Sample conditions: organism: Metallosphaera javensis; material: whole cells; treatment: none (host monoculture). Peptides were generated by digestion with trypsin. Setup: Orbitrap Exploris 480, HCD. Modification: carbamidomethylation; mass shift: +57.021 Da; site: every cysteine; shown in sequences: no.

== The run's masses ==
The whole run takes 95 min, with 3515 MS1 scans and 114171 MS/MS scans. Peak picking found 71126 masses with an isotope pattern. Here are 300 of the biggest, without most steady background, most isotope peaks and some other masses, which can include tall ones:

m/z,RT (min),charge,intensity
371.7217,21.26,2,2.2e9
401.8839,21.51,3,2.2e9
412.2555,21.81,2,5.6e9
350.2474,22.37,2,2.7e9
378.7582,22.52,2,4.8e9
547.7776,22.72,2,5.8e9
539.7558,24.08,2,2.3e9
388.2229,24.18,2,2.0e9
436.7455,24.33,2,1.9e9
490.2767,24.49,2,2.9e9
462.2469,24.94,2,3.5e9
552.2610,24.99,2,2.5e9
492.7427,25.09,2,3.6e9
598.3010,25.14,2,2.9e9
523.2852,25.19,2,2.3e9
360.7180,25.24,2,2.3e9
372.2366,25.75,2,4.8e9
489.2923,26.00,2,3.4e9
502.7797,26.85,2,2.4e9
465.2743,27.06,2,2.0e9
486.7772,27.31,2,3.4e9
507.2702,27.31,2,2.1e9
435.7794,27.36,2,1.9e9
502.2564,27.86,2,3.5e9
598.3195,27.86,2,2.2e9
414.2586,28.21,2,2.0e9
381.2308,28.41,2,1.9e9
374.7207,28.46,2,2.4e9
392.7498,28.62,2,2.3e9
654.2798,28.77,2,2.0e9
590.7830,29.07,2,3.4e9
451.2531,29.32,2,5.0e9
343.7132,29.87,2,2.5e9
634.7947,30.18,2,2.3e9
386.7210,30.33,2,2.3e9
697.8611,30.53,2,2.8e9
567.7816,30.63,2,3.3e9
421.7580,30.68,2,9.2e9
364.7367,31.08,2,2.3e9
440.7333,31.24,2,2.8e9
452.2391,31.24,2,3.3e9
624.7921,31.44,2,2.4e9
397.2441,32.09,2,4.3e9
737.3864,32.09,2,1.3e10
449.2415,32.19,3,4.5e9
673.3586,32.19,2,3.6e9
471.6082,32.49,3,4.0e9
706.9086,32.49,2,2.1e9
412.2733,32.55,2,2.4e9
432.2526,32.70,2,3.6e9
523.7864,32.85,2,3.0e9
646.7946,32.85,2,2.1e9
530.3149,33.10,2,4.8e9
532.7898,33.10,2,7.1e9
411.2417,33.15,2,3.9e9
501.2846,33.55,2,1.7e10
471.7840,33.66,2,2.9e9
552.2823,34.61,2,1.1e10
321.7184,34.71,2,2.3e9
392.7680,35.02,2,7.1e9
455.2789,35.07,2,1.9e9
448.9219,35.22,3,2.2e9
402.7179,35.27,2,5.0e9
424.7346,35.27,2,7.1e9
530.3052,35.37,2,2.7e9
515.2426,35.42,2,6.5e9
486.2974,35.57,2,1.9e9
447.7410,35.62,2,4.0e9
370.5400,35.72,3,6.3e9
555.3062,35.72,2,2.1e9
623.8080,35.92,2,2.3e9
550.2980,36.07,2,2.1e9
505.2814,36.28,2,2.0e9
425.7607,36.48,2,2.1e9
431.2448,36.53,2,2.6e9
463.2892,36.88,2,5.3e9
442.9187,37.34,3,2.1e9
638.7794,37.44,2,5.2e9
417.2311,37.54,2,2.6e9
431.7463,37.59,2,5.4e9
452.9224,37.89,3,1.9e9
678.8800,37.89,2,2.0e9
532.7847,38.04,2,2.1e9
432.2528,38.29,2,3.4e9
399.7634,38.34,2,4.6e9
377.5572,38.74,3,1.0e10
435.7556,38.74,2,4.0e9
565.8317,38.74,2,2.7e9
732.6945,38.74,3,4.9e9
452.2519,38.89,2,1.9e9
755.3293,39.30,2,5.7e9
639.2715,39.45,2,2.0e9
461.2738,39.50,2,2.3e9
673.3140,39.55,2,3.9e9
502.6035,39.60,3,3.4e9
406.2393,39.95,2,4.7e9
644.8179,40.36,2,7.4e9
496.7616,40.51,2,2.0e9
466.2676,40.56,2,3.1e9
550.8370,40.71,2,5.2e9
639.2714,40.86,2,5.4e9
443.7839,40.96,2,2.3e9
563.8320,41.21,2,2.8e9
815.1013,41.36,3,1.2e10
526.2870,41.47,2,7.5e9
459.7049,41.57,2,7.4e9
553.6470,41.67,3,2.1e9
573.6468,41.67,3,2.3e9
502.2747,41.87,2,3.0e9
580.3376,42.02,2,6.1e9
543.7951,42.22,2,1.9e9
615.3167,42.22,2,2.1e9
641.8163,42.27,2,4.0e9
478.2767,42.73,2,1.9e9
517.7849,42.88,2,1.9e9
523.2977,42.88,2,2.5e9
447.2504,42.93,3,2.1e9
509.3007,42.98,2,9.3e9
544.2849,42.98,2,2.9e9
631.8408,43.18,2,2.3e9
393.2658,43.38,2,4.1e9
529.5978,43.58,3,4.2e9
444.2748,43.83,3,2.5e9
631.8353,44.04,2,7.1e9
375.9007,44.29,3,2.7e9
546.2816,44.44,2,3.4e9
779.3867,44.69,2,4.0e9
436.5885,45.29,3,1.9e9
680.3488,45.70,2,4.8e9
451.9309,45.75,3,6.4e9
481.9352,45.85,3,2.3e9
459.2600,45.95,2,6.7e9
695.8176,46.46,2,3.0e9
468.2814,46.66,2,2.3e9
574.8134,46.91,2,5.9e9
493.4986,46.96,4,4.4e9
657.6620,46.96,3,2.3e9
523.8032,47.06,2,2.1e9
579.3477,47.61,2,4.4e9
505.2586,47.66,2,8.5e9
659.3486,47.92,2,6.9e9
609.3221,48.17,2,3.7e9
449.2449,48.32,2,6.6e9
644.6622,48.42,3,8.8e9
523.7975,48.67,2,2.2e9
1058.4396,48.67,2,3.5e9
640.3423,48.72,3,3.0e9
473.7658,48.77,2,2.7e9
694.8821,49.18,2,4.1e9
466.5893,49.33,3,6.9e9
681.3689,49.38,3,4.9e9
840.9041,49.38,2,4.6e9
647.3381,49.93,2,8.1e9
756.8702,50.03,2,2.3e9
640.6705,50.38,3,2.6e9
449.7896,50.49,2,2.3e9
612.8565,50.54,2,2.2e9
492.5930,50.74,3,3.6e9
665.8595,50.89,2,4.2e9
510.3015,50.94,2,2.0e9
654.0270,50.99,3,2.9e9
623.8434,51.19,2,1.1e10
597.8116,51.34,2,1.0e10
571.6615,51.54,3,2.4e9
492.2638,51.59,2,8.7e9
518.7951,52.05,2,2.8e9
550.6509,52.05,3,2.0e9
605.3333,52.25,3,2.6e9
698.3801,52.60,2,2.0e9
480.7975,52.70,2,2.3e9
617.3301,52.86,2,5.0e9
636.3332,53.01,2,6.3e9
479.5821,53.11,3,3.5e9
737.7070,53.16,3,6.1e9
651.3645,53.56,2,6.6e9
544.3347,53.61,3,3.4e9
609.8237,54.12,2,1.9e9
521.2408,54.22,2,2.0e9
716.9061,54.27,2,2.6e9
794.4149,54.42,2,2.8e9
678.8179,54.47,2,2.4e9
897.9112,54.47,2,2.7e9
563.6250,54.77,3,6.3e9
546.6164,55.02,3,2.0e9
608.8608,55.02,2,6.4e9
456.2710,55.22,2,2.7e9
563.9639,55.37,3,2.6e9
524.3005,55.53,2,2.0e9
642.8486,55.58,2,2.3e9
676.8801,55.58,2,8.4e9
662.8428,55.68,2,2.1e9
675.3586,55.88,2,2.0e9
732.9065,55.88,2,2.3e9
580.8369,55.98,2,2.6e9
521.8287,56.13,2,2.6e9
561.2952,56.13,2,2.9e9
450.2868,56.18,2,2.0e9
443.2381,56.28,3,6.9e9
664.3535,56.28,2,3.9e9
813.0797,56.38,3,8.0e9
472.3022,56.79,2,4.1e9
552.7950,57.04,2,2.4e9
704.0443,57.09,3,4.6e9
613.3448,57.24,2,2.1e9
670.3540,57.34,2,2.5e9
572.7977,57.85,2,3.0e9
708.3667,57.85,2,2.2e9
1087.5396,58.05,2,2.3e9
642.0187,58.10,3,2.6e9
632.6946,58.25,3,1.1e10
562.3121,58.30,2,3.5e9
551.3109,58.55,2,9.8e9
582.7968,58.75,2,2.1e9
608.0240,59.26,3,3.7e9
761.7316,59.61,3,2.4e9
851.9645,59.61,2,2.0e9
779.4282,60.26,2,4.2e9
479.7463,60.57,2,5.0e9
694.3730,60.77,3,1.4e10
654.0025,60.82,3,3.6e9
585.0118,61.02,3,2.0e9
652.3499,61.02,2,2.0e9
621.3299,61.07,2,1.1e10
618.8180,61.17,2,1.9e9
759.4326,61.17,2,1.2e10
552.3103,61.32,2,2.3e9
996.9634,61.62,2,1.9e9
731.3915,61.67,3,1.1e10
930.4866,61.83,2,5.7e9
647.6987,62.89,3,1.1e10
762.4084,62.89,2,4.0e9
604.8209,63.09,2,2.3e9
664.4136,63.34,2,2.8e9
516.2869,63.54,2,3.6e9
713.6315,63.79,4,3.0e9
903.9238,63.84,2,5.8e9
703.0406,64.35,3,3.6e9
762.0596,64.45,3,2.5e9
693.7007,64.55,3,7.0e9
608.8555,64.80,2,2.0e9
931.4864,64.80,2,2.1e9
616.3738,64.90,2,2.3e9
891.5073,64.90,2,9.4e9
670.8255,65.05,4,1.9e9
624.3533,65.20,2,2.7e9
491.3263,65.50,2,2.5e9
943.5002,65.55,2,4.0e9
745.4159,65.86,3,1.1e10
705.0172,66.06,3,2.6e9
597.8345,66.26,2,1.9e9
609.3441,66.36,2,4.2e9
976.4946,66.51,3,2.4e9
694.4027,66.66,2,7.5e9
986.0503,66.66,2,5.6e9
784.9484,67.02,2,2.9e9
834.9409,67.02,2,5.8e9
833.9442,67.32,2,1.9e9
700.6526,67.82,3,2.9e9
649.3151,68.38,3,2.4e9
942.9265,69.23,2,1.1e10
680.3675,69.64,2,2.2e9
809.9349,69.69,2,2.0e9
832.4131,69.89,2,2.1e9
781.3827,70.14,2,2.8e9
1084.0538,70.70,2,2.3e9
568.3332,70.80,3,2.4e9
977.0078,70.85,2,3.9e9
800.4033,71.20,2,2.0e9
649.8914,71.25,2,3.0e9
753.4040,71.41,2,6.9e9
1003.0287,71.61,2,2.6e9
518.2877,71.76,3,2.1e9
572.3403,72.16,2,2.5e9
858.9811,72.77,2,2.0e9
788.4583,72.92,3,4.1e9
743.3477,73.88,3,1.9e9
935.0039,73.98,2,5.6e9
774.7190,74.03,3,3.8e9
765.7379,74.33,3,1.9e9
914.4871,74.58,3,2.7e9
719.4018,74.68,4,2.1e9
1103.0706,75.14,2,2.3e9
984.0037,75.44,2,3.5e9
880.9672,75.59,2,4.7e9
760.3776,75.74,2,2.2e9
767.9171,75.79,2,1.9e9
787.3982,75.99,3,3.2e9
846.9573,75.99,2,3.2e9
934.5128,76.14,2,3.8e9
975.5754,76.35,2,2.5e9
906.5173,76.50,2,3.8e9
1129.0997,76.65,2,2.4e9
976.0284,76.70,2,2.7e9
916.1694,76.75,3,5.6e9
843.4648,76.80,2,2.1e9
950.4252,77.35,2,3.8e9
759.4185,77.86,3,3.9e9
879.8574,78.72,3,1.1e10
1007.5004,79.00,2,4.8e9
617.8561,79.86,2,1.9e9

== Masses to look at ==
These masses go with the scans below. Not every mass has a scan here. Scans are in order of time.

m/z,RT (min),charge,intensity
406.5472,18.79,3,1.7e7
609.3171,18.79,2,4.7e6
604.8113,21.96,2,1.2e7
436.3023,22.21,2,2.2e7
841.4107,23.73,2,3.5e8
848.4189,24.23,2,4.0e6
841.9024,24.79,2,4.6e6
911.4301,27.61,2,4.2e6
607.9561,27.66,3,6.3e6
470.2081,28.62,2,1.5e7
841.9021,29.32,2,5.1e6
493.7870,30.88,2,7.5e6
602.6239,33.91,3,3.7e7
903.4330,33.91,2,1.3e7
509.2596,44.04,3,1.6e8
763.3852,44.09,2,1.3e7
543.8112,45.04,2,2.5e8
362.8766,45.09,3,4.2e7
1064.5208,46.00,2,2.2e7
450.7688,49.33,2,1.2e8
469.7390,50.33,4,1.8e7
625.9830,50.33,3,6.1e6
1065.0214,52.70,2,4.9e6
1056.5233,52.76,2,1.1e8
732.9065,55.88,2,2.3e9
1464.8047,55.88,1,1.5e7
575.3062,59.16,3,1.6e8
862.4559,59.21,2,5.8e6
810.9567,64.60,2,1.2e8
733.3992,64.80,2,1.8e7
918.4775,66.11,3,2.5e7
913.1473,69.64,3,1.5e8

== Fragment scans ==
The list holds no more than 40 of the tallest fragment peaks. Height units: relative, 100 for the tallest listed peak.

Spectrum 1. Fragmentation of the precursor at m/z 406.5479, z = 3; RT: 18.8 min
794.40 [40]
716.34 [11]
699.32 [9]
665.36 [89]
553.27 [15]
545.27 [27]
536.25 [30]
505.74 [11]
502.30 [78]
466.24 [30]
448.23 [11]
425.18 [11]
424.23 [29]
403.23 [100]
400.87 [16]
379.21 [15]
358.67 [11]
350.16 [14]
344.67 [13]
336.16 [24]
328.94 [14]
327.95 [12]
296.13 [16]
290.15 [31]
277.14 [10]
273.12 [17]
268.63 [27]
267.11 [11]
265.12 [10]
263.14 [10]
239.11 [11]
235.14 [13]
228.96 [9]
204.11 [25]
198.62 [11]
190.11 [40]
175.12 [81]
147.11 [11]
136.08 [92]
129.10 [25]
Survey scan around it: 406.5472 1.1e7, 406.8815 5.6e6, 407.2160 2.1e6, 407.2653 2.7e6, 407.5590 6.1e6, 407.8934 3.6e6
Best candidate: KGTHEYVIDR
Confidence in the match: very strong, 99%
Other candidates: none in contention
Fragment matches: 136.08: imm Y, 175.12: y1, 204.11: b4-NH3++, 239.11: TH internal, 267.11: HE internal, 268.63: b5-NH3++, 273.12: y2-NH3, 277.14: b5++, 290.15: y2, 296.13: GTH internal, 350.16: b6-NH3++, 358.67: b6++, 400.87: precursor-NH3+++, 403.23: y3, 424.23: b4, 425.18: GTHE internal, 466.24: y7++, 502.30: y4, 545.27: y9++, 553.27: b5, 665.36: y5, 699.32: b6-NH3, 716.34: b6, 794.40: y6

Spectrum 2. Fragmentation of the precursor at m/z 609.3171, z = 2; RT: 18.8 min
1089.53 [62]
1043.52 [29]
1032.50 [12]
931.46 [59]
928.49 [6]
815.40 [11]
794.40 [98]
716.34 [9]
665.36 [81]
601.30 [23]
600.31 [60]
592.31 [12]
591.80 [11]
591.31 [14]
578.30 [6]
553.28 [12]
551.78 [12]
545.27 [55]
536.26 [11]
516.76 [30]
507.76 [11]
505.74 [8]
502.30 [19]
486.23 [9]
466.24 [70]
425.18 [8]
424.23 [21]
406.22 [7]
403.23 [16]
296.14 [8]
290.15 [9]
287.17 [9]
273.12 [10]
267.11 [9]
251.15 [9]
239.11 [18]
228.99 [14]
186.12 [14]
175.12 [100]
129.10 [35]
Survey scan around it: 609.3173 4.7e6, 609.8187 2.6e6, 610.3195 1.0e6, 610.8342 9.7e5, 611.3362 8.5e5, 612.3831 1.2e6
The same neutral mass as scan 1, at another charge and at about the same time. Shared peaks include scan 1's y1, y2, y3, y4, y5, y6, y7++ and y9++.
Best candidate: KGTHEYVIDR
Confidence in the match: very strong, 99%
Other candidates: none in contention
Fragment matches: 175.12: y1, 186.12: b2, 239.11: TH internal, 267.11: HE internal, 273.12: y2-NH3, 287.17: b3, 290.15: y2, 296.14: GTH internal, 403.23: y3, 406.22: b4-H2O, 424.23: b4, 425.18: GTHE internal, 466.24: y7++, 502.30: y4, 507.76: y8-H2O++, 516.76: y8++, 536.26: y9-H2O++, 545.27: y9++, 553.28: b5, 600.31: precursor-H2O++, 665.36: y5, 716.34: b6, 794.40: y6, 815.40: b7, 928.49: b8, 931.46: y7, 1032.50: y8, 1043.52: b9, 1089.53: y9

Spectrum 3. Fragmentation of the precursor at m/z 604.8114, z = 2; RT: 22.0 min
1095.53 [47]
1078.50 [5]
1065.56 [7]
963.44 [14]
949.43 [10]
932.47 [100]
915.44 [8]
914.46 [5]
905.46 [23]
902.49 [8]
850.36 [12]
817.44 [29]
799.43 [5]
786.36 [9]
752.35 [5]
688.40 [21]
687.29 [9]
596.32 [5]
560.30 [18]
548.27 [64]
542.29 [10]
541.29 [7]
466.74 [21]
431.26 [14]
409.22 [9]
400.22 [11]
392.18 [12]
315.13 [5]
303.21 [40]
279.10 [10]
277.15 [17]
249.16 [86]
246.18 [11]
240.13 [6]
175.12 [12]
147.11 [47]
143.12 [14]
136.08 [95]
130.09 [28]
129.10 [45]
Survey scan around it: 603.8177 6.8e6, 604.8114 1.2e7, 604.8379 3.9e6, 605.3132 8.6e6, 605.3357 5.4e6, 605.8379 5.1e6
Best candidate: IYDEKENAVK
Confidence in the match: very strong, 99%
Other candidates: none in contention
Fragment matches: 129.10: y1-H2O, 130.09: y1-NH3, 136.08: imm Y, 147.11: y1, 246.18: y2, 249.16: a2, 277.15: b2, 279.10: YD internal, 315.13: ENA internal, 392.18: b3, 400.22: y7-H2O++, 409.22: y7++, 431.26: y4, 466.74: y8++, 542.29: y5-H2O, 548.27: y9++, 560.30: y5, 688.40: y6, 799.43: y7-H2O, 817.44: y7, 914.46: y8-H2O, 915.44: y8-NH3, 932.47: y8, 963.44: b8, 1078.50: y9-NH3, 1095.53: y9

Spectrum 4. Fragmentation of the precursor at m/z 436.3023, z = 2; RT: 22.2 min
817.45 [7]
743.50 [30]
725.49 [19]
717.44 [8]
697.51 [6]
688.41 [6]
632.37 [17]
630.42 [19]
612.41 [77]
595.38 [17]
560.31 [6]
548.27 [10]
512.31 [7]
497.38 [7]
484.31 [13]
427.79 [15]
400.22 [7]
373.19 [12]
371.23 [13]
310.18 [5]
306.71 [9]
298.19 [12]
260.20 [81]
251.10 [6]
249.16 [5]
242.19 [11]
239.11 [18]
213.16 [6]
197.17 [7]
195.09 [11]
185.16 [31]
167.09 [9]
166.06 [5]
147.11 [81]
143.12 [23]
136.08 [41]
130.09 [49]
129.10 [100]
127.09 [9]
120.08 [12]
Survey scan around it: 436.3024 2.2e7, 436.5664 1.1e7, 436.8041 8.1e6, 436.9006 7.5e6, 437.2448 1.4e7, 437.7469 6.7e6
Best candidate: KLK(me)IDLK
Confidence in the match: moderate, 65%
Other candidates: KLKID(me)LK [very weak, 20%]
Same sequence; the site is what is uncertain.
Fragment matches, taking the likeliest candidate: 129.10: y1-H2O, 130.09: y1-NH3, 147.11: y1, 242.19: b2, 260.20: y2, 298.19: b5-NH3++, 306.71: b5++, 371.23: K(me)ID internal, 427.79: precursor-NH3++, 484.31: LK(me)ID internal, 497.38: b4, 595.38: b5-NH3, 612.41: b5, 630.42: y5, 725.49: b6, 743.50: y6

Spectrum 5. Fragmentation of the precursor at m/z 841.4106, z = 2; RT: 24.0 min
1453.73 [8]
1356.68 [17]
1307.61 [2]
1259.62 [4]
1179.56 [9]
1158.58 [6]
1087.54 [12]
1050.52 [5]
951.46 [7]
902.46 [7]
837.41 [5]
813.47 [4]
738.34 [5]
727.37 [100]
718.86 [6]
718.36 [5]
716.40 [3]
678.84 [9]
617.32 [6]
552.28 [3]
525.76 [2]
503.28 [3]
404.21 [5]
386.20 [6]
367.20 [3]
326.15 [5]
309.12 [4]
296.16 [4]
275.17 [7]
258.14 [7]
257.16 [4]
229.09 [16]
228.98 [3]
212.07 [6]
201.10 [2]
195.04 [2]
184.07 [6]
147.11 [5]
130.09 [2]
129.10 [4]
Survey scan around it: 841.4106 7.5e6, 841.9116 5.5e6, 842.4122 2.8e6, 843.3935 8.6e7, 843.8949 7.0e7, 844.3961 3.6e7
Best candidate: NNPPTAGQGEVNVEQK
Confidence in the match: very strong, 99%
Other candidates: none in contention
Fragment matches: 129.10: y1-H2O, 130.09: y1-NH3, 147.11: y1, 201.10: a2, 212.07: b2-NH3, 229.09: b2, 257.16: y2-H2O, 258.14: y2-NH3, 275.17: y2, 296.16: PPT internal, 309.12: b3-NH3, 326.15: b3, 367.20: PPTA internal, 386.20: y3-H2O, 404.21: y3, 503.28: y4, 552.28: PPTAGQ internal, 617.32: y5, 678.84: y13++, 716.40: y6, 718.36: y14-H2O++, 718.86: y14-NH3++, 727.37: y14++, 902.46: y8, 1087.54: y10, 1158.58: y11, 1259.62: y12, 1356.68: y13, 1453.73: y14

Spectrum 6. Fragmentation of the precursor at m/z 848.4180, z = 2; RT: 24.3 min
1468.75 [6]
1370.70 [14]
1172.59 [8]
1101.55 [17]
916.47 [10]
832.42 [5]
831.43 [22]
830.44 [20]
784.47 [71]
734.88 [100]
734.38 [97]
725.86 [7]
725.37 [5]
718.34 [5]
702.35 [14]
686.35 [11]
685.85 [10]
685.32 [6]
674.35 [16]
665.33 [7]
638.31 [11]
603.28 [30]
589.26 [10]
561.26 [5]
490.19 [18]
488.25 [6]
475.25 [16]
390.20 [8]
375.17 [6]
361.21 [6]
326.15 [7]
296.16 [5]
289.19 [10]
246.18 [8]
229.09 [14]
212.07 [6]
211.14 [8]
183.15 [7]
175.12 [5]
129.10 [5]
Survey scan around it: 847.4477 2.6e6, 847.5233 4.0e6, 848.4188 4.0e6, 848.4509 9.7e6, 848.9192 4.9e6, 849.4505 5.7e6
Best candidate: NNPPTAGQGEVNVEQK(me)
Confidence in the match: very weak, 10%
Other candidates: NNPPTAGQGEVNVE(me)QK [very weak, 10%]; NNPPTAGQGE(me)VNVEQK [very weak, 10%]
Same sequence; the site is what is uncertain.
Fragment matches, taking the likeliest candidate: 212.07: b2-NH3, 229.09: b2, 289.19: y2, 296.16: PPT internal, 326.15: b3, 685.85: y13++, 725.37: y14-H2O++, 725.86: y14-NH3++, 734.38: y14++, 734.88: y14++ iso1, 916.47: y8, 1101.55: y10, 1172.59: y11, 1370.70: y13

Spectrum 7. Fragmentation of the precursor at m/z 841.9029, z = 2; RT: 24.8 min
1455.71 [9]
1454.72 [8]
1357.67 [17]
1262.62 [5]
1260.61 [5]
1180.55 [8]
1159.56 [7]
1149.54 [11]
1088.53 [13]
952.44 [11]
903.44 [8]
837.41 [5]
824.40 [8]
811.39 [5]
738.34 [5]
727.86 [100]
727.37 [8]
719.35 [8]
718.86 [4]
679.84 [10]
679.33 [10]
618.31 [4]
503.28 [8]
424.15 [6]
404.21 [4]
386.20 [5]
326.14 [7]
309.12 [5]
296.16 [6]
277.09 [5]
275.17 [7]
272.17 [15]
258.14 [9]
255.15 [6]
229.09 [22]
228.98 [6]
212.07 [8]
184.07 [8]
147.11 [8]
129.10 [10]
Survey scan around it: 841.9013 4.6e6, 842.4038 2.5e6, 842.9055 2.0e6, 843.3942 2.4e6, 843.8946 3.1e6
Against scan 5, the neutral mass is about 0.98 Da heavier. The peaks in common include scan 5's b2, b3, y1, y2, y3 and y4. Moved by the same mass: scan 5's y5 to 618.31, y8 to 903.44, y10 to 1088.53, y11 to 1159.56, y12 to 1260.61.
Best candidate: NNPPTAGQGEVN(deam)VEQK
Confidence in the match: very strong, 98%
Other candidates: none in contention
Fragment matches: 129.10: y1-H2O, 147.11: y1, 212.07: b2-NH3, 229.09: b2, 258.14: y2-NH3, 275.17: y2, 296.16: PPT internal, 309.12: b3-NH3, 326.14: b3, 386.20: y3-H2O, 404.21: y3, 503.28: y4, 618.31: y5, 679.33: y13++, 679.84: y13++ iso1, 718.86: y14-H2O++, 719.35: y14-NH3++, 727.86: y14++, 903.44: y8, 1088.53: y10, 1159.56: y11, 1260.61: y12, 1357.67: y13, 1454.72: y14

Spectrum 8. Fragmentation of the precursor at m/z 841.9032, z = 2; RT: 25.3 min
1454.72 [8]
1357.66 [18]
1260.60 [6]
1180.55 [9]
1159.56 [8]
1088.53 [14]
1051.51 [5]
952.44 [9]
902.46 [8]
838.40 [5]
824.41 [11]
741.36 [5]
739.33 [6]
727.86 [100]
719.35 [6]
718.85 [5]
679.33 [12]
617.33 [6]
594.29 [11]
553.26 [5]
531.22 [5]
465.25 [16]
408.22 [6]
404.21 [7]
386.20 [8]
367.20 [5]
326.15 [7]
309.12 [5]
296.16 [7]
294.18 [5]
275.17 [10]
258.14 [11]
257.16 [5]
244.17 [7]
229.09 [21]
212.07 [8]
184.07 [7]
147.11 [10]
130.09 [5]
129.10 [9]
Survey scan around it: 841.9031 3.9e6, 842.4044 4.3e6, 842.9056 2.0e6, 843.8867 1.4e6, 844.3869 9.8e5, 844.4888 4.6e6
The same precursor as scan 7. A modification may sit on another residue here, which would move the fragments between the two sites. Shared peaks include scan 7's y3, y10, y11, y12, y13, y13++, y14 and y14++.
Best candidate: NNPPTAGQ(deam)GEVNVEQK
Confidence in the match: strong, 95%
Other candidates: none in contention
Fragment matches: 129.10: y1-H2O, 130.09: y1-NH3, 147.11: y1, 212.07: b2-NH3, 229.09: b2, 257.16: y2-H2O, 258.14: y2-NH3, 275.17: y2, 296.16: PPT internal, 309.12: b3-NH3, 326.15: b3, 367.20: PPTA internal, 386.20: y3-H2O, 404.21: y3, 553.26: PPTAGQ(deam) internal, 617.33: y5, 679.33: y13++, 718.85: y14-H2O++, 719.35: y14-NH3++, 727.86: y14++, 902.46: y8, 1088.53: y10, 1159.56: y11, 1260.60: y12, 1357.66: y13, 1454.72: y14

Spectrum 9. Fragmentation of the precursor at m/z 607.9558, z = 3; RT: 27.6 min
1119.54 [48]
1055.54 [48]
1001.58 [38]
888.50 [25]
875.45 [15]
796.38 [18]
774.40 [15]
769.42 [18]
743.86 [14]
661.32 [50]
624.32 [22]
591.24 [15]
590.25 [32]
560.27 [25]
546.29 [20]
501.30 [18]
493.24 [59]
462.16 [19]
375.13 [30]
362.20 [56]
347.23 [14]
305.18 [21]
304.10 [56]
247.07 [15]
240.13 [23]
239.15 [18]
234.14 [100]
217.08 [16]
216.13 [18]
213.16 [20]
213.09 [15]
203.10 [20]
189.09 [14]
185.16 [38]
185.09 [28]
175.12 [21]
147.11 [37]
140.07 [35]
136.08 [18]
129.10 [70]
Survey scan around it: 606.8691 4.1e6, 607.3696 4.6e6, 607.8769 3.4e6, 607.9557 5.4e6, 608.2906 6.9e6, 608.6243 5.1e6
Best candidate: unassigned

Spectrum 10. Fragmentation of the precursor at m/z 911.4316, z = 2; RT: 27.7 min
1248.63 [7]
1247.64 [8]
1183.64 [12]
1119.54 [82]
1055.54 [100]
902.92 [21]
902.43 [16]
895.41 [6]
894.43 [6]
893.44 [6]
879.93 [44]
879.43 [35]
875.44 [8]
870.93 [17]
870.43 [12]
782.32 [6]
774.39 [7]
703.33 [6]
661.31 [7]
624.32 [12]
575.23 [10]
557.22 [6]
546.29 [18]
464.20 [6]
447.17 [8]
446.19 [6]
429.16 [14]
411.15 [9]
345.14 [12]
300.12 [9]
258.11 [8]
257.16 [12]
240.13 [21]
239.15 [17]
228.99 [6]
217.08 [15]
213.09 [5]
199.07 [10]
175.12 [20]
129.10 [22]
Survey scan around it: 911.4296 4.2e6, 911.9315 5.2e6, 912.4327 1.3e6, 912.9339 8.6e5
Best candidate: no confident match

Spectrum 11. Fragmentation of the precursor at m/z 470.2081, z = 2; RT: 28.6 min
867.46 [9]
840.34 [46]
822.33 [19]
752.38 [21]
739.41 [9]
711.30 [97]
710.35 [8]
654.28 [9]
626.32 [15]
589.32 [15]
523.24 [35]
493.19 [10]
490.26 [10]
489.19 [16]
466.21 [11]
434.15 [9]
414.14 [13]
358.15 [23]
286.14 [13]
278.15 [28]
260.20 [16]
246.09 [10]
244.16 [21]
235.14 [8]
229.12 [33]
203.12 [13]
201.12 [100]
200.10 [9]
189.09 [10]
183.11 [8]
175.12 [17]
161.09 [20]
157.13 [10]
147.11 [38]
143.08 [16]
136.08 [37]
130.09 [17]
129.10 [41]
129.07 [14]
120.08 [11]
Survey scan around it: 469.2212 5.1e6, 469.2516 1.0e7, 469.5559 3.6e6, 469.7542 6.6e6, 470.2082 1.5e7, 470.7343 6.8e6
Best candidate: VEGMGGMMK
Confidence in the match: very strong, 99%
Other candidates: none in contention
Fragment matches: 129.10: y1-H2O, 130.09: y1-NH3, 147.11: y1, 201.12: a2, 229.12: b2, 246.09: GMG internal, 278.15: y2, 286.14: b3, 466.21: y4, 523.24: y5, 654.28: y6, 711.30: y7, 822.33: y8-H2O, 840.34: y8

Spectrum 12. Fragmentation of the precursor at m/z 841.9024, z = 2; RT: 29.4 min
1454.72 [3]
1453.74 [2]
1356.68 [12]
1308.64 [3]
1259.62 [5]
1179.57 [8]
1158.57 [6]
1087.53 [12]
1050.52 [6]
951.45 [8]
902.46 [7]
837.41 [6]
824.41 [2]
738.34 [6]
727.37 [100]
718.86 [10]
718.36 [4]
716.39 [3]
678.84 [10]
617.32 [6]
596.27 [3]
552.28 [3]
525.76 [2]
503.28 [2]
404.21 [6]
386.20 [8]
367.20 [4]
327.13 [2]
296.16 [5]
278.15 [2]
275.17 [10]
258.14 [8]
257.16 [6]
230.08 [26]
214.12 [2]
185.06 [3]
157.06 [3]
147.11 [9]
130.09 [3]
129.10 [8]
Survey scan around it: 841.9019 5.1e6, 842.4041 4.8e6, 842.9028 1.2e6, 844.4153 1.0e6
Same precursor as scan 7, but 5 min later. A modification may sit on another residue here, which would move the fragments between the two sites. The peaks in common include that scan's y1, y2, y3 and y4.
Best candidate: N(deam)NPPTAGQGEVNVEQK
Confidence in the match: weak, 50%
Other candidates: NN(deam)PPTAGQGEVNVEQK [weak, 50%]
Same sequence; the site is what is uncertain.
Fragment matches, taking the likeliest candidate: 129.10: y1-H2O, 130.09: y1-NH3, 147.11: y1, 214.12: VN internal, 230.08: b2, 257.16: y2-H2O, 258.14: y2-NH3, 275.17: y2, 278.15: PPT-H2O internal, 296.16: PPT internal, 327.13: b3, 367.20: PPTA internal, 386.20: y3-H2O, 404.21: y3, 503.28: y4, 596.27: b6, 617.32: y5, 678.84: y13++, 716.39: y6, 718.36: y14-H2O++, 727.37: y14++, 902.46: y8, 1087.53: y10, 1158.57: y11, 1259.62: y12, 1356.68: y13, 1453.74: y14

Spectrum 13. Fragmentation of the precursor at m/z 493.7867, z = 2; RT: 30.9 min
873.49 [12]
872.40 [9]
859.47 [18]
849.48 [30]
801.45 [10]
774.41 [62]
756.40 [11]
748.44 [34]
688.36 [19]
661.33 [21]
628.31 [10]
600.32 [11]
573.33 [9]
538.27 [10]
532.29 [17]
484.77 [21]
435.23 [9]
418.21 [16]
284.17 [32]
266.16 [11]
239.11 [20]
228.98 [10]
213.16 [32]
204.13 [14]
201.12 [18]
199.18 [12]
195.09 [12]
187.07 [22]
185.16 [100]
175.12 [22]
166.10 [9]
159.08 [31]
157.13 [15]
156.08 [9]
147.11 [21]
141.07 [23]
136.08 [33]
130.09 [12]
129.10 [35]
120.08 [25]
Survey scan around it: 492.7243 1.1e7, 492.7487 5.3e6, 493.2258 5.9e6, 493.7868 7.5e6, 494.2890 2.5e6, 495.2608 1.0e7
Best candidate: LVLETFHK
Confidence in the match: very strong, 98%
Other candidates: none in contention
Fragment matches: 120.08: imm F, 129.10: y1-H2O, 130.09: y1-NH3, 147.11: y1, 185.16: a2, 213.16: b2, 266.16: y2-H2O, 284.17: y2, 532.29: y4, 661.33: y5, 756.40: y6-H2O, 774.41: y6, 873.49: y7

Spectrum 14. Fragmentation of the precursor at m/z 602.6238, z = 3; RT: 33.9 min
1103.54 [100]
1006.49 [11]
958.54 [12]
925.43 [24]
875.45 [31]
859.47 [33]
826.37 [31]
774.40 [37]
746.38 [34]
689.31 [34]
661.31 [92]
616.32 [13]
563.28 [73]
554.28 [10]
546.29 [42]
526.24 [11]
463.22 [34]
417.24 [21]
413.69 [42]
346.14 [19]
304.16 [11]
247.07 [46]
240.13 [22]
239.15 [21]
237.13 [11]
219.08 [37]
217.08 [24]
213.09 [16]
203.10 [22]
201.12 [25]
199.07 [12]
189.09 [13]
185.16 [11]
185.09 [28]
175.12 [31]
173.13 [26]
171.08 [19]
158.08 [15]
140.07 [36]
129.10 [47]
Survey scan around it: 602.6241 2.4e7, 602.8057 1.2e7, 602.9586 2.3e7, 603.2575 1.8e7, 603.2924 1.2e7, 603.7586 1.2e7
Best candidate: no reliable match

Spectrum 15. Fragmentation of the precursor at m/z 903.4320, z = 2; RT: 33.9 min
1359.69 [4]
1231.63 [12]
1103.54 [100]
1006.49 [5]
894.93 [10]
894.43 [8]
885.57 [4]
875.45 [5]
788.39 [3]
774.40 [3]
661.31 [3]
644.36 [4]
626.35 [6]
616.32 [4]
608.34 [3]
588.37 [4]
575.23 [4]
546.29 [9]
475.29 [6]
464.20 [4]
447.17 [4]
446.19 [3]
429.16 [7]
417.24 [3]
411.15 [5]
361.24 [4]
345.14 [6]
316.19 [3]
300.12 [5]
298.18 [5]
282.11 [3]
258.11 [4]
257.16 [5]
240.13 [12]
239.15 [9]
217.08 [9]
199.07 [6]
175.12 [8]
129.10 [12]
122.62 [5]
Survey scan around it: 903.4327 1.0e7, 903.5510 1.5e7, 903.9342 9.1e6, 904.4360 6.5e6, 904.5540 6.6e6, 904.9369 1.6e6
Best candidate: no reliable match

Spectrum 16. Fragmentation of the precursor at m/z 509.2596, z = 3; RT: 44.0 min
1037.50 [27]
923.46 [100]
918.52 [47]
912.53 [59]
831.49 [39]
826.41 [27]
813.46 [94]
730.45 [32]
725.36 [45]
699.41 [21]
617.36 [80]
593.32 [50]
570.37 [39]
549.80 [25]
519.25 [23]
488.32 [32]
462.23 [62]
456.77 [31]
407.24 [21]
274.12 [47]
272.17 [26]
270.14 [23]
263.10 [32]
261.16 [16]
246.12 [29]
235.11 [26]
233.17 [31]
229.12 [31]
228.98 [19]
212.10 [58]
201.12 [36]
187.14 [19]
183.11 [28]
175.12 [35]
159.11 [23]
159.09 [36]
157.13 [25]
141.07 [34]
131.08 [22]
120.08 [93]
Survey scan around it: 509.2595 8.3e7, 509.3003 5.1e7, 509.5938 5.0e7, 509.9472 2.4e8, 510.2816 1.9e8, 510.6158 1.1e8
Best candidate: LDFLNPTGSYKDR
Confidence in the match: very strong, 99%
Other candidates: none in contention
Fragment matches: 120.08: imm F, 175.12: y1, 201.12: a2, 229.12: b2, 462.23: y8++, 519.25: y9++, 725.36: y6, 826.41: y7, 923.46: y8, 1037.50: y9
Another precursor seems to contribute: GTALSWVNEGLKPR/3 at m/z 509.95, with 272.17: y2, 570.37: y5, 699.41: y6, 813.46: y7, 912.53: y8

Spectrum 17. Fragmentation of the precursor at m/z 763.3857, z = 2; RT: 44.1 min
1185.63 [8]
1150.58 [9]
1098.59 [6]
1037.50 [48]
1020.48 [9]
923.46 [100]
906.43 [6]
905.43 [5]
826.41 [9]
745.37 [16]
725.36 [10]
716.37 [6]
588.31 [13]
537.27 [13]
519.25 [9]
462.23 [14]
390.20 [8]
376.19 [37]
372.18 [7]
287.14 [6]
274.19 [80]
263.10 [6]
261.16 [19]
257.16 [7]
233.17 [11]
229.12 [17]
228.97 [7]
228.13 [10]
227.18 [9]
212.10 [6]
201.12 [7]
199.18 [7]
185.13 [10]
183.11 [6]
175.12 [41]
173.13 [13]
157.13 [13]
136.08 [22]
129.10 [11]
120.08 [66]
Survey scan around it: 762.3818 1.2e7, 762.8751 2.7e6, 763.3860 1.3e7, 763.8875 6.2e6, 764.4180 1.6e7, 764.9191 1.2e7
The same neutral mass as scan 16, in a different charge state and at about the same time. The peaks in common include scan 16's b2, y1, y6, y7, y8, y8++, y9 and y9++.
Best candidate: LDFLNPTGSYKDR
Confidence in the match: very strong, 99%
Other candidates: none in contention
Fragment matches: 120.08: imm F, 136.08: imm Y, 175.12: y1, 201.12: a2, 212.10: NP internal, 228.13: LN internal, 229.12: b2, 263.10: DF internal, 376.19: b3, 462.23: y8++, 519.25: y9++, 725.36: y6, 826.41: y7, 906.43: y8-NH3, 923.46: y8, 1020.48: y9-NH3, 1037.50: y9, 1150.58: y10

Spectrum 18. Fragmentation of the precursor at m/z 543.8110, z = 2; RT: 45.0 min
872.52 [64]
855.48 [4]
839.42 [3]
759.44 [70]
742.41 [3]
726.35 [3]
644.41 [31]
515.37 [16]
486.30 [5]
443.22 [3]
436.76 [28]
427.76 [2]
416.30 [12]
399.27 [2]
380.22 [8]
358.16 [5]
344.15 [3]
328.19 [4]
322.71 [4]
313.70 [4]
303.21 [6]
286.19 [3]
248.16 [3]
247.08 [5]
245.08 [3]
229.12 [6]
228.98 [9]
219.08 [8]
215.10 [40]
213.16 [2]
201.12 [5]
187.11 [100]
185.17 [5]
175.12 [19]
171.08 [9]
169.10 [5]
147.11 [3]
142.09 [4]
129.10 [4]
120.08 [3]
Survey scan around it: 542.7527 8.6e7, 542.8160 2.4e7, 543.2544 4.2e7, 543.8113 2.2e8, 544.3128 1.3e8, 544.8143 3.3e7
Best candidate: DVLDEVIKR
Confidence in the match: very strong, 99%
Other candidates: none in contention
Fragment matches: 175.12: y1, 185.17: VL-CO internal, 187.11: a2, 201.12: LD-CO internal, 213.16: VL internal, 215.10: b2, 229.12: LD internal, 245.08: DE internal, 286.19: y2-NH3, 303.21: y2, 313.70: y5-H2O++, 322.71: y5++, 328.19: b3, 344.15: DEV internal, 358.16: LDE internal, 380.22: y6++, 399.27: y3-NH3, 416.30: y3, 427.76: y7-H2O++, 436.76: y7++, 443.22: b4, 486.30: y8++, 515.37: y4, 644.41: y5, 742.41: y6-NH3, 759.44: y6, 872.52: y7

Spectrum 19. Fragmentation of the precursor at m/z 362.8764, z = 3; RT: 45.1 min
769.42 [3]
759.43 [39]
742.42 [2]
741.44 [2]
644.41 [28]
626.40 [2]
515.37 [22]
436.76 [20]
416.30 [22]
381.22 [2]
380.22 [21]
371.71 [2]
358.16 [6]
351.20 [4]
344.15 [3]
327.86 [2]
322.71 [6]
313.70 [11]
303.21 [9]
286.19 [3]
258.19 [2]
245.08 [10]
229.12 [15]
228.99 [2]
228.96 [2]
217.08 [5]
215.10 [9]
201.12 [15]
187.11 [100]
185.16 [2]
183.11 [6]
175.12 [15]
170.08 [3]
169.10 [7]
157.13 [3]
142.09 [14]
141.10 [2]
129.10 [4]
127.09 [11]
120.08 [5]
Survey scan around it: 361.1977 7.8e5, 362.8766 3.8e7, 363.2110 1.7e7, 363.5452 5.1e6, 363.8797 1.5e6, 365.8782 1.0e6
Same neutral mass as scan 18, in a different charge state and at about the same time. Shared peaks include scan 18's y2, y3, y4, y5, y5++, y6, y6++ and y7++.
Best candidate: DVLDEVIKR
Confidence in the match: very strong, 99%
Other candidates: none in contention
Fragment matches: 175.12: y1, 187.11: a2, 201.12: LD-CO internal, 215.10: b2, 217.08: DE-CO internal, 229.12: LD internal, 245.08: DE internal, 258.19: y4++, 286.19: y2-NH3, 303.21: y2, 313.70: y5-H2O++, 322.71: y5++, 358.16: LDE internal, 371.71: y6-NH3++, 380.22: y6++, 416.30: y3, 436.76: y7++, 515.37: y4, 626.40: y5-H2O, 644.41: y5, 759.43: y6

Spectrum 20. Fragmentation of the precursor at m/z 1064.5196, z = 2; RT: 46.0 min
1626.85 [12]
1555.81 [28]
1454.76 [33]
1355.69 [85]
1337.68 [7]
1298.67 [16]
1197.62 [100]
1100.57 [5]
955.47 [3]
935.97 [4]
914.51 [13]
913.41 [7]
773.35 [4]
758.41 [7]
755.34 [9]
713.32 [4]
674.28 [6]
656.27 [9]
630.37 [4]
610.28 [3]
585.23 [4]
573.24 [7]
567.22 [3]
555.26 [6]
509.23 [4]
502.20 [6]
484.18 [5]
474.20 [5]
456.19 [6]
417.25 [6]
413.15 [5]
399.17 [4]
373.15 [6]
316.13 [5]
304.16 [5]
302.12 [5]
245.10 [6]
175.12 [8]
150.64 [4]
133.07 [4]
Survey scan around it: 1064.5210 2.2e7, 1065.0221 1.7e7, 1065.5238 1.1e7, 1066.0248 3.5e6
Best candidate: AEGPM(ox)ATVGTPGEGVQNVIER
Confidence in the match: very strong, 99%
Other candidates: none in contention
Fragment matches: 175.12: y1, 245.10: PM(ox) internal, 302.12: GPM(ox) internal, 304.16: y2, 316.13: PM(ox)A internal, 373.15: GPM(ox)A internal, 417.25: y3, 474.20: a5, 484.18: b5-H2O, 502.20: b5, 509.23: b6-CH4SO, 573.24: b6, 610.28: b7-CH4SO, 656.27: b7-H2O, 674.28: b7, 755.34: b8-H2O, 758.41: y6, 773.35: b8, 913.41: b10-H2O, 914.51: y8, 935.97: y18++, 955.47: y19-H2O++, 1100.57: y10, 1197.62: y11, 1298.67: y12, 1337.68: y13-H2O, 1355.69: y13, 1454.76: y14, 1555.81: y15, 1626.85: y16

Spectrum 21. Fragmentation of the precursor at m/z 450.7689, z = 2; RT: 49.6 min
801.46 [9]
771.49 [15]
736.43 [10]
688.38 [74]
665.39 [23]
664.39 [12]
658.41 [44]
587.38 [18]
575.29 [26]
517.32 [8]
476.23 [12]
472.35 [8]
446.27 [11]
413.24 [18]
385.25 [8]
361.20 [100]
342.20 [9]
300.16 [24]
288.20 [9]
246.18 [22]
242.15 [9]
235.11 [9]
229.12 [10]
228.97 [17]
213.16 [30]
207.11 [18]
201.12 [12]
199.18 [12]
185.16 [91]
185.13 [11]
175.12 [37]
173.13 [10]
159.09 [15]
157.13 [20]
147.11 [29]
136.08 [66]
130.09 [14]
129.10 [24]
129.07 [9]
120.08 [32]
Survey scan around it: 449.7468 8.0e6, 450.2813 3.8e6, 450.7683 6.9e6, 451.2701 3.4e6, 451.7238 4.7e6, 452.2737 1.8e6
Best candidate: VIIVDWR
Confidence in the match: very strong, 98%
Other candidates: none in contention
Fragment matches: 159.09: imm W, 175.12: y1, 185.16: a2, 213.16: b2, 361.20: y2, 476.23: y3, 575.29: y4, 688.38: y5, 801.46: y6

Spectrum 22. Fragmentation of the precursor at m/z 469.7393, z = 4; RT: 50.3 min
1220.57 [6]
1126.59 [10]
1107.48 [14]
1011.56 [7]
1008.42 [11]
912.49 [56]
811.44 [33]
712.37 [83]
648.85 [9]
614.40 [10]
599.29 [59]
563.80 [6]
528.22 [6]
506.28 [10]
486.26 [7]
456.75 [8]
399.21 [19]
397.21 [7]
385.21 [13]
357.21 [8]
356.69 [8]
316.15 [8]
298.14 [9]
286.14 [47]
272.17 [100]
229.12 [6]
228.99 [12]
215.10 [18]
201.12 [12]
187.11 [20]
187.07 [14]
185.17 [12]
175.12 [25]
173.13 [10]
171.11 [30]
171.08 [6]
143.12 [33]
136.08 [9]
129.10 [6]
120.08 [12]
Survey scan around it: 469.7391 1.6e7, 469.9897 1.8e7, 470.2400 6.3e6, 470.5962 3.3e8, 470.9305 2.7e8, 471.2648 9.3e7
Best candidate: VDAVIVDEVHHAFGDPR
Confidence in the match: strong, 90%
Other candidates: none in contention
Fragment matches: 120.08: imm F, 175.12: y1, 187.11: a2, 215.10: b2, 272.17: y2, 286.14: b3, 357.21: a4, 385.21: b4
Another precursor seems to contribute: LGLDVTVLEASHR/3 at m/z 470.60, with 171.11: b2, 599.29: y5, 712.37: y6, 811.44: y7, 912.49: y8, 1011.56: y9, 1126.59: y10

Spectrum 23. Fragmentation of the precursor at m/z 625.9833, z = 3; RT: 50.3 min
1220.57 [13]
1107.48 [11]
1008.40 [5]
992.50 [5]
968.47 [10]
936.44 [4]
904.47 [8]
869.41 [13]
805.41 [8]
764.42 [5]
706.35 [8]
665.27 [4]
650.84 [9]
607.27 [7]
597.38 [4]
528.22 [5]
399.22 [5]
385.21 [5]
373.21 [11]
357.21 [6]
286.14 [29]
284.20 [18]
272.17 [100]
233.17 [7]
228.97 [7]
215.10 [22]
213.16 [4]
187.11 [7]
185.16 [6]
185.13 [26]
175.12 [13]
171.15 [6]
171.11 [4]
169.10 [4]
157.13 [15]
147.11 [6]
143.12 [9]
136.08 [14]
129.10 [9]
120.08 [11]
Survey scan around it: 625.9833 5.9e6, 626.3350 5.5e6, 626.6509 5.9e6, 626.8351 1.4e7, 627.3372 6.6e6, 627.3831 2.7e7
The same neutral mass as scan 22, at another charge and at about the same time. Shared peaks include scan 22's b2, b3, b4, y1 and y2.
Best candidate: VDAVIVDEVHHAFGDPR
Confidence in the match: strong, 90%
Other candidates: none in contention
Fragment matches: 120.08: imm F, 143.12: AV-CO internal, 171.11: AV internal, 175.12: y1, 185.16: VI-CO internal, 187.11: a2, 213.16: VI internal, 215.10: b2, 272.17: y2, 284.20: AVI internal, 286.14: b3, 357.21: a4, 385.21: b4, 399.22: DAVI internal, 936.44: y8

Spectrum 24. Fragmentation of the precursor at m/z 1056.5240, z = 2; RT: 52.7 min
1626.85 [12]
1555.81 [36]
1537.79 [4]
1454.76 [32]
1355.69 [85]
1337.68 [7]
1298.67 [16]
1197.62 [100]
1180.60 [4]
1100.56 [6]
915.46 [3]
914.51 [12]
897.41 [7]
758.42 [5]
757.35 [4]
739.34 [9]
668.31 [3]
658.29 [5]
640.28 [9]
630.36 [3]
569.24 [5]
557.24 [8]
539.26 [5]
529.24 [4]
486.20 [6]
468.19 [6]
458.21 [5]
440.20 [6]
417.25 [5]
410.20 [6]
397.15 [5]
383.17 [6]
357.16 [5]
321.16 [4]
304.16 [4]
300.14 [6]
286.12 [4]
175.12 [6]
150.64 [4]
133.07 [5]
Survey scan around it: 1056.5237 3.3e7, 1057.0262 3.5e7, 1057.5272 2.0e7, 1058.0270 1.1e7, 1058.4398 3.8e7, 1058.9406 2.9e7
Relative to scan 20, this peptide measures about 15.99 Da lighter. Shared peaks include that scan's y8, y10, y11, y12, y13, y14, y15 and y16. Shifted by that mass: that scan's b5 to 486.20, b6 to 557.24, b7 to 658.29, b8 to 757.35.
Best candidate: AEGPMATVGTPGEGVQNVIER
Confidence in the match: very strong, 99%
Other candidates: none in contention
Fragment matches: 175.12: y1, 286.12: GPM internal, 300.14: PMA internal, 304.16: y2, 357.16: GPMA internal, 417.25: y3, 458.21: a5, 468.19: b5-H2O, 486.20: b5, 529.24: a6, 557.24: b6, 640.28: b7-H2O, 658.29: b7, 739.34: b8-H2O, 757.35: b8, 758.42: y6, 897.41: b10-H2O, 914.51: y8, 1100.56: y10, 1180.60: y11-NH3, 1197.62: y11, 1298.67: y12, 1337.68: y13-H2O, 1355.69: y13, 1454.76: y14, 1537.79: y15-H2O, 1555.81: y15, 1626.85: y16

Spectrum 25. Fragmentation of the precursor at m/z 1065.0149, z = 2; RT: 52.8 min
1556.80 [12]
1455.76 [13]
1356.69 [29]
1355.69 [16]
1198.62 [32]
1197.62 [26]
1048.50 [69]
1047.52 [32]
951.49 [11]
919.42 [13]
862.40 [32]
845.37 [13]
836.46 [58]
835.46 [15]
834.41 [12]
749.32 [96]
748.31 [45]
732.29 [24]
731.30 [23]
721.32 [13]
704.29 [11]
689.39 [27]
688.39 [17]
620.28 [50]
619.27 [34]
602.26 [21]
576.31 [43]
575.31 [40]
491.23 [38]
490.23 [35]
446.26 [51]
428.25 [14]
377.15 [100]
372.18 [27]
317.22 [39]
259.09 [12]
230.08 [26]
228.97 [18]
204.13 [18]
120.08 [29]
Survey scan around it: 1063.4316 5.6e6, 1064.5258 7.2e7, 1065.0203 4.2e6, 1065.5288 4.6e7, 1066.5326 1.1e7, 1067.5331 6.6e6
Best candidate: AEGPM(ox)ATVGTPGEGVQN(deam)VIER
Confidence in the match: very weak, 30%
Other candidates: AEGPM(ox)ATVGTPGEGVQ(deam)NVIER [very weak, 15%]
Same sequence; the site is what is uncertain.
Fragment matches, taking the likeliest candidate: 1198.62: y11, 1356.69: y13, 1455.76: y14, 1556.80: y15

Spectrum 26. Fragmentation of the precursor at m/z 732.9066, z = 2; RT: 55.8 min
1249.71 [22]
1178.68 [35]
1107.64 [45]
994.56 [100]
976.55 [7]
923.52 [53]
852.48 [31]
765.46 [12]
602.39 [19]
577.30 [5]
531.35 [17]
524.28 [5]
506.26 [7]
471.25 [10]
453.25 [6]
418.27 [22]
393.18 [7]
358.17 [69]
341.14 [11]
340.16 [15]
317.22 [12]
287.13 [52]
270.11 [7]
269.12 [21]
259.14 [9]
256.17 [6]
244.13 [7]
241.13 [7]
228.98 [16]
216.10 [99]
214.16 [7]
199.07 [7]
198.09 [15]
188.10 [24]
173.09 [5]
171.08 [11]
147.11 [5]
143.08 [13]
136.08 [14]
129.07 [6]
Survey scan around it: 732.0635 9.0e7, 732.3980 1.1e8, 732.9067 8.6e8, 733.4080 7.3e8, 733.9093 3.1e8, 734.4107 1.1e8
Best candidate: NTAAIAASYALTGLK
Confidence in the match: very strong, 99%
Other candidates: none in contention
Fragment matches: 136.08: imm Y, 143.08: AA internal, 147.11: y1, 173.09: TA internal, 188.10: a2, 198.09: b2-H2O, 199.07: b2-NH3, 216.10: b2, 244.13: TAA internal, 256.17: AAI internal, 259.14: a3, 269.12: b3-H2O, 270.11: b3-NH3, 287.13: b3, 317.22: y3, 340.16: b4-H2O, 341.14: b4-NH3, 358.17: b4, 393.18: AASY internal, 418.27: y4, 453.25: b5-H2O, 471.25: b5, 524.28: b6-H2O, 531.35: y5, 602.39: y6, 765.46: y7, 852.48: y8, 923.52: y9, 976.55: y10-H2O, 994.56: y10, 1107.64: y11, 1178.68: y12, 1249.71: y13

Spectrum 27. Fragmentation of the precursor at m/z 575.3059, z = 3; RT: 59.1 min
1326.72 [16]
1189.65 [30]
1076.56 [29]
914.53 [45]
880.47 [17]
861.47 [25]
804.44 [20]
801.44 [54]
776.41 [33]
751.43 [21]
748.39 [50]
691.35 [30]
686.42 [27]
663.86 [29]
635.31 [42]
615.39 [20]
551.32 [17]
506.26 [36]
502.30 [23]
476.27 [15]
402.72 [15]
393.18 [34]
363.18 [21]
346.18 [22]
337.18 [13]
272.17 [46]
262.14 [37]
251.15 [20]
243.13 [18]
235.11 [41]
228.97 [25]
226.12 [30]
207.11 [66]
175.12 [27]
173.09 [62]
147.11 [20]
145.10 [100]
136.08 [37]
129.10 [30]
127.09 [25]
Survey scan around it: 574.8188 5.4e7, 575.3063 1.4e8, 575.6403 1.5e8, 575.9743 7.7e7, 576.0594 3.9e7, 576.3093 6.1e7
Best candidate: ATPQHLSQLLELMDK
Confidence in the match: very strong, 99%
Other candidates: none in contention
Fragment matches: 129.10: y1-H2O, 145.10: a2, 147.11: y1, 173.09: b2, 226.12: PQ internal, 243.13: LE internal, 251.15: HL internal, 262.14: y2, 363.18: PQH internal, 393.18: y3, 506.26: y4, 635.31: y5, 663.86: y11++, 691.35: PQHLSQ internal, 748.39: y6, 776.41: y13++, 861.47: y7, 1076.56: y9, 1189.65: y10, 1326.72: y11

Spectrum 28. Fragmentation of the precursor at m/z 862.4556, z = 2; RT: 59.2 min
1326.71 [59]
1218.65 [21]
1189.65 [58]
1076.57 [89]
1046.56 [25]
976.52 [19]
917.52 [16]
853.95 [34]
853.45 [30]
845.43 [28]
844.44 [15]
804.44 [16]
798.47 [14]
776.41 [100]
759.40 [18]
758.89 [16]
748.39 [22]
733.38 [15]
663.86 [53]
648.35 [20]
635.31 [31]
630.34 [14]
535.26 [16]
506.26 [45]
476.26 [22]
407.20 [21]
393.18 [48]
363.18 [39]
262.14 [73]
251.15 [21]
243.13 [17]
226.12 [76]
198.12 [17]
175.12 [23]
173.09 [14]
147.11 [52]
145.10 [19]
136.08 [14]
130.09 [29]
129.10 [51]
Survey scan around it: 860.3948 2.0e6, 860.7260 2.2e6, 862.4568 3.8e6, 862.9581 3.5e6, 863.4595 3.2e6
Same neutral mass as scan 27, at another charge and at about the same time. Shared peaks include that scan's y4, y5, y6, y9, y10, y11, y11++ and y13++.
Best candidate: ATPQHLSQLLELMDK
Confidence in the match: very strong, 99%
Other candidates: none in contention
Fragment matches: 129.10: y1-H2O, 130.09: y1-NH3, 145.10: a2, 147.11: y1, 173.09: b2, 198.12: PQ-CO internal, 226.12: PQ internal, 243.13: LE internal, 251.15: HL internal, 262.14: y2, 363.18: PQH internal, 393.18: y3, 476.26: PQHL internal, 506.26: y4, 535.26: b5, 630.34: b6-H2O, 635.31: y5, 648.35: b6, 663.86: y11++, 748.39: y6, 776.41: y13++, 845.43: b8-H2O, 853.45: precursor-H2O++, 853.95: precursor-H2O++ iso1, 976.52: b9, 1076.57: y9, 1189.65: y10, 1218.65: b11, 1326.71: y11

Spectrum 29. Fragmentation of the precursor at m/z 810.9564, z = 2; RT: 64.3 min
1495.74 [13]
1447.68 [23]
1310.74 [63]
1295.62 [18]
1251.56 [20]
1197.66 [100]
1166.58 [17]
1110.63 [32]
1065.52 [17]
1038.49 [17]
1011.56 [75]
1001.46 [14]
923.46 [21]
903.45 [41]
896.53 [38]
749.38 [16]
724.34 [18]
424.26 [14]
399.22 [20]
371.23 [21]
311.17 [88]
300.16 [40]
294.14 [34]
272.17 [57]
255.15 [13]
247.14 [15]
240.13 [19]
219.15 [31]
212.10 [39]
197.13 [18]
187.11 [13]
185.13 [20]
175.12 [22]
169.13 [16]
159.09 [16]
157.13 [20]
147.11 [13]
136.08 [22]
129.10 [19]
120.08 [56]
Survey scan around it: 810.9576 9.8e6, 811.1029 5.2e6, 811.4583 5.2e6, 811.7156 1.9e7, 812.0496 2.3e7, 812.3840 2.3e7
Best candidate: no confident match

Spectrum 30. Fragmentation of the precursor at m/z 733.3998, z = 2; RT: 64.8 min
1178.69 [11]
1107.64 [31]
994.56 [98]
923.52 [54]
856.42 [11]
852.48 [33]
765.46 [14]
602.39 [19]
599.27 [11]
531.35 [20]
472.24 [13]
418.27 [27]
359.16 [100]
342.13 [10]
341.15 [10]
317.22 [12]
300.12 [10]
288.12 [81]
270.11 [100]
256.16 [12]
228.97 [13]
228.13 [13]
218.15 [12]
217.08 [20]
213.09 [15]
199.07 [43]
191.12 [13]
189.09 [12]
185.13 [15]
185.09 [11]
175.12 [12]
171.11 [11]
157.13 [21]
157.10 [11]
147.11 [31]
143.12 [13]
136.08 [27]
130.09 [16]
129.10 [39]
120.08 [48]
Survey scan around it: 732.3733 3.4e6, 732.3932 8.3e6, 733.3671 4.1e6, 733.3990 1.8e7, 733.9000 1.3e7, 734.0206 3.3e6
Relative to scan 26, the neutral mass is about 0.99 Da heavier. Recurring here: scan 26's y3, y4, y5, y7, y8, y9, y10 and y11. Shifted by that mass: that scan's b2 to 217.08, b3 to 288.12, b4 to 359.16, b5 to 472.24.
Best candidate: N(deam)TAAIAASYALTGLK
Confidence in the match: very strong, 98%
Other candidates: none in contention
Fragment matches: 129.10: y1-H2O, 130.09: y1-NH3, 136.08: imm Y, 143.12: GL-CO internal, 147.11: y1, 157.13: AI-CO internal, 171.11: GL internal, 185.13: AI internal, 189.09: a2, 199.07: b2-H2O, 217.08: b2, 256.16: AAI internal, 270.11: b3-H2O, 288.12: b3, 317.22: y3, 341.15: b4-H2O, 342.13: b4-NH3, 359.16: b4, 418.27: y4, 472.24: b5, 531.35: y5, 765.46: y7, 852.48: y8, 923.52: y9, 994.56: y10, 1107.64: y11

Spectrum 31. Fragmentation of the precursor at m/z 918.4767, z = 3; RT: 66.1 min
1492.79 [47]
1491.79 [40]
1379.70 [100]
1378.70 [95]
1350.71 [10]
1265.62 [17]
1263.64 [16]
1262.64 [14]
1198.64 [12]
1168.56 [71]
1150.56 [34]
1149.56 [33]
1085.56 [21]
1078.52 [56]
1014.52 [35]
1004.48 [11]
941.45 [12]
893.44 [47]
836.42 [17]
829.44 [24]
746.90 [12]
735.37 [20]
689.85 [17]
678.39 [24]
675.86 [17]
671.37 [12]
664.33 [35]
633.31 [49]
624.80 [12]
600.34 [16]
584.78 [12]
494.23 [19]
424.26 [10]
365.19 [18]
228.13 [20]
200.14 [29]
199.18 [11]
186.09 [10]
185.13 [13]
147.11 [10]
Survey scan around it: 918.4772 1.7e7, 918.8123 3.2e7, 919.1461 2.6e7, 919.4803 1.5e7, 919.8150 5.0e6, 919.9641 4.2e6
Best candidate: NLTLVHPYDDPLIIAGQGTAGLEM(ox)AK
Confidence in the match: very strong, 99%
Other candidates: none in contention
Fragment matches: 147.11: y1, 185.13: IA internal, 186.09: GQ internal, 200.14: a2, 228.13: b2, 365.19: y3, 424.26: b4-H2O, 494.23: y4, 584.78: b10++, 600.34: y6-CH4SO, 624.80: b11-NH3++, 633.31: b11++, 664.33: y6, 671.37: y7-CH4SO, 678.39: b6, 689.85: b12++, 735.37: y7, 829.44: y9-CH4SO, 836.42: y8, 893.44: y9, 1004.48: y10-NH3, 1014.52: y11-CH4SO, 1078.52: y11, 1085.56: y12-CH4SO, 1149.56: y12, 1150.56: b10-H2O, 1168.56: b10, 1198.64: y13-CH4SO, 1262.64: y13, 1263.64: y24++, 1265.62: b11, 1350.71: a12, 1378.70: b12, 1379.70: b12 iso1, 1491.79: b13, 1492.79: b13 iso1

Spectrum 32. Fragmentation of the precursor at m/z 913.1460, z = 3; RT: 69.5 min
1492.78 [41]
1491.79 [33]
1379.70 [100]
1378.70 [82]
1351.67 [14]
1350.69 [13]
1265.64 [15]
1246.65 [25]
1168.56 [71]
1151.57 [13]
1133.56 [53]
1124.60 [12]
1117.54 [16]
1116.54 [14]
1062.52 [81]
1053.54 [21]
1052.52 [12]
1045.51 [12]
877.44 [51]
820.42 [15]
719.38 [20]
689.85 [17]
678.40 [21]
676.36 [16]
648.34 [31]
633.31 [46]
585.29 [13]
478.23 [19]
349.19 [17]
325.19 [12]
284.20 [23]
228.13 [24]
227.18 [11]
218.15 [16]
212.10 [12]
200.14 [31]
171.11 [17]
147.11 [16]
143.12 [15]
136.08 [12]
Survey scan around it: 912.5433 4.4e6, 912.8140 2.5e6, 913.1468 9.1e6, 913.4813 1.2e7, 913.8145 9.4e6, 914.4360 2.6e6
Compared with scan 31, this peptide measures about 15.99 Da lighter. Shared peaks include scan 31's b2, b6, b10, b11++, b12, b12++, b13 and y1. Moved by the same mass: that scan's y3 to 349.19, y4 to 478.23, y6 to 648.34, y7 to 719.38, y8 to 820.42.
Best candidate: NLTLVHPYDDPLIIAGQGTAGLEMAK
Confidence in the match: very strong, 99%
Other candidates: none in contention
Fragment matches: 136.08: imm Y, 143.12: GL-CO internal, 147.11: y1, 171.11: GL internal, 200.14: a2, 218.15: y2, 227.18: LI internal, 228.13: b2, 349.19: y3, 478.23: y4, 633.31: b11++, 648.34: y6, 678.40: b6, 689.85: b12++, 719.38: y7, 820.42: y8, 877.44: y9, 1053.54: b9, 1062.52: y11, 1116.54: y12-NH3, 1117.54: y12-NH3 iso1, 1133.56: y12, 1168.56: b10, 1246.65: y13, 1378.70: b12, 1379.70: b12 iso1, 1491.79: b13, 1492.78: b13 iso1

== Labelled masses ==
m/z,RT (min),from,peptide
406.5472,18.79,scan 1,KGTHEYVIDR
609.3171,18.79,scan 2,KGTHEYVIDR
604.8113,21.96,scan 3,IYDEKENAVK
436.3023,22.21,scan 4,KLK(me)IDLK (site uncertain)
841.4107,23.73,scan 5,NNPPTAGQGEVNVEQK
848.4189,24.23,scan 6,NNPPTAGQGEVNVEQK(me) (only a guess)
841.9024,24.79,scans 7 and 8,NNPPTAGQGEVN(deam)VEQK
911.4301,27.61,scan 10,no label
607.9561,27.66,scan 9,no label
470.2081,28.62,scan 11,VEGMGGMMK
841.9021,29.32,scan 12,N(deam)NPPTAGQGEVNVEQK (site uncertain)
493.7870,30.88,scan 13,LVLETFHK
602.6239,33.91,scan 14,no label
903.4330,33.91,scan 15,no label
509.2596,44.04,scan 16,LDFLNPTGSYKDR
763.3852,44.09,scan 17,LDFLNPTGSYKDR
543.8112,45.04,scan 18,DVLDEVIKR
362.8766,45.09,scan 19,DVLDEVIKR
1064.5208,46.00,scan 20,AEGPM(ox)ATVGTPGEGVQNVIER
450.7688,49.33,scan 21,VIIVDWR
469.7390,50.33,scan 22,VDAVIVDEVHHAFGDPR
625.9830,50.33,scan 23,VDAVIVDEVHHAFGDPR
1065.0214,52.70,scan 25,AEGPM(ox)ATVGTPGEGVQN(deam)VIER (only a guess)
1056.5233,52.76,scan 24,AEGPMATVGTPGEGVQNVIER
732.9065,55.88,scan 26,NTAAIAASYALTGLK
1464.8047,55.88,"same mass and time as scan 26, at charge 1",NTAAIAASYALTGLK
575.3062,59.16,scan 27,ATPQHLSQLLELMDK
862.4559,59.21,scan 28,ATPQHLSQLLELMDK
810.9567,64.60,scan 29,no label
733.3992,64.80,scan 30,N(deam)TAAIAASYALTGLK
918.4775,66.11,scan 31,NLTLVHPYDDPLIIAGQGTAGLEM(ox)AK
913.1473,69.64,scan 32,NLTLVHPYDDPLIIAGQGTAGLEMAK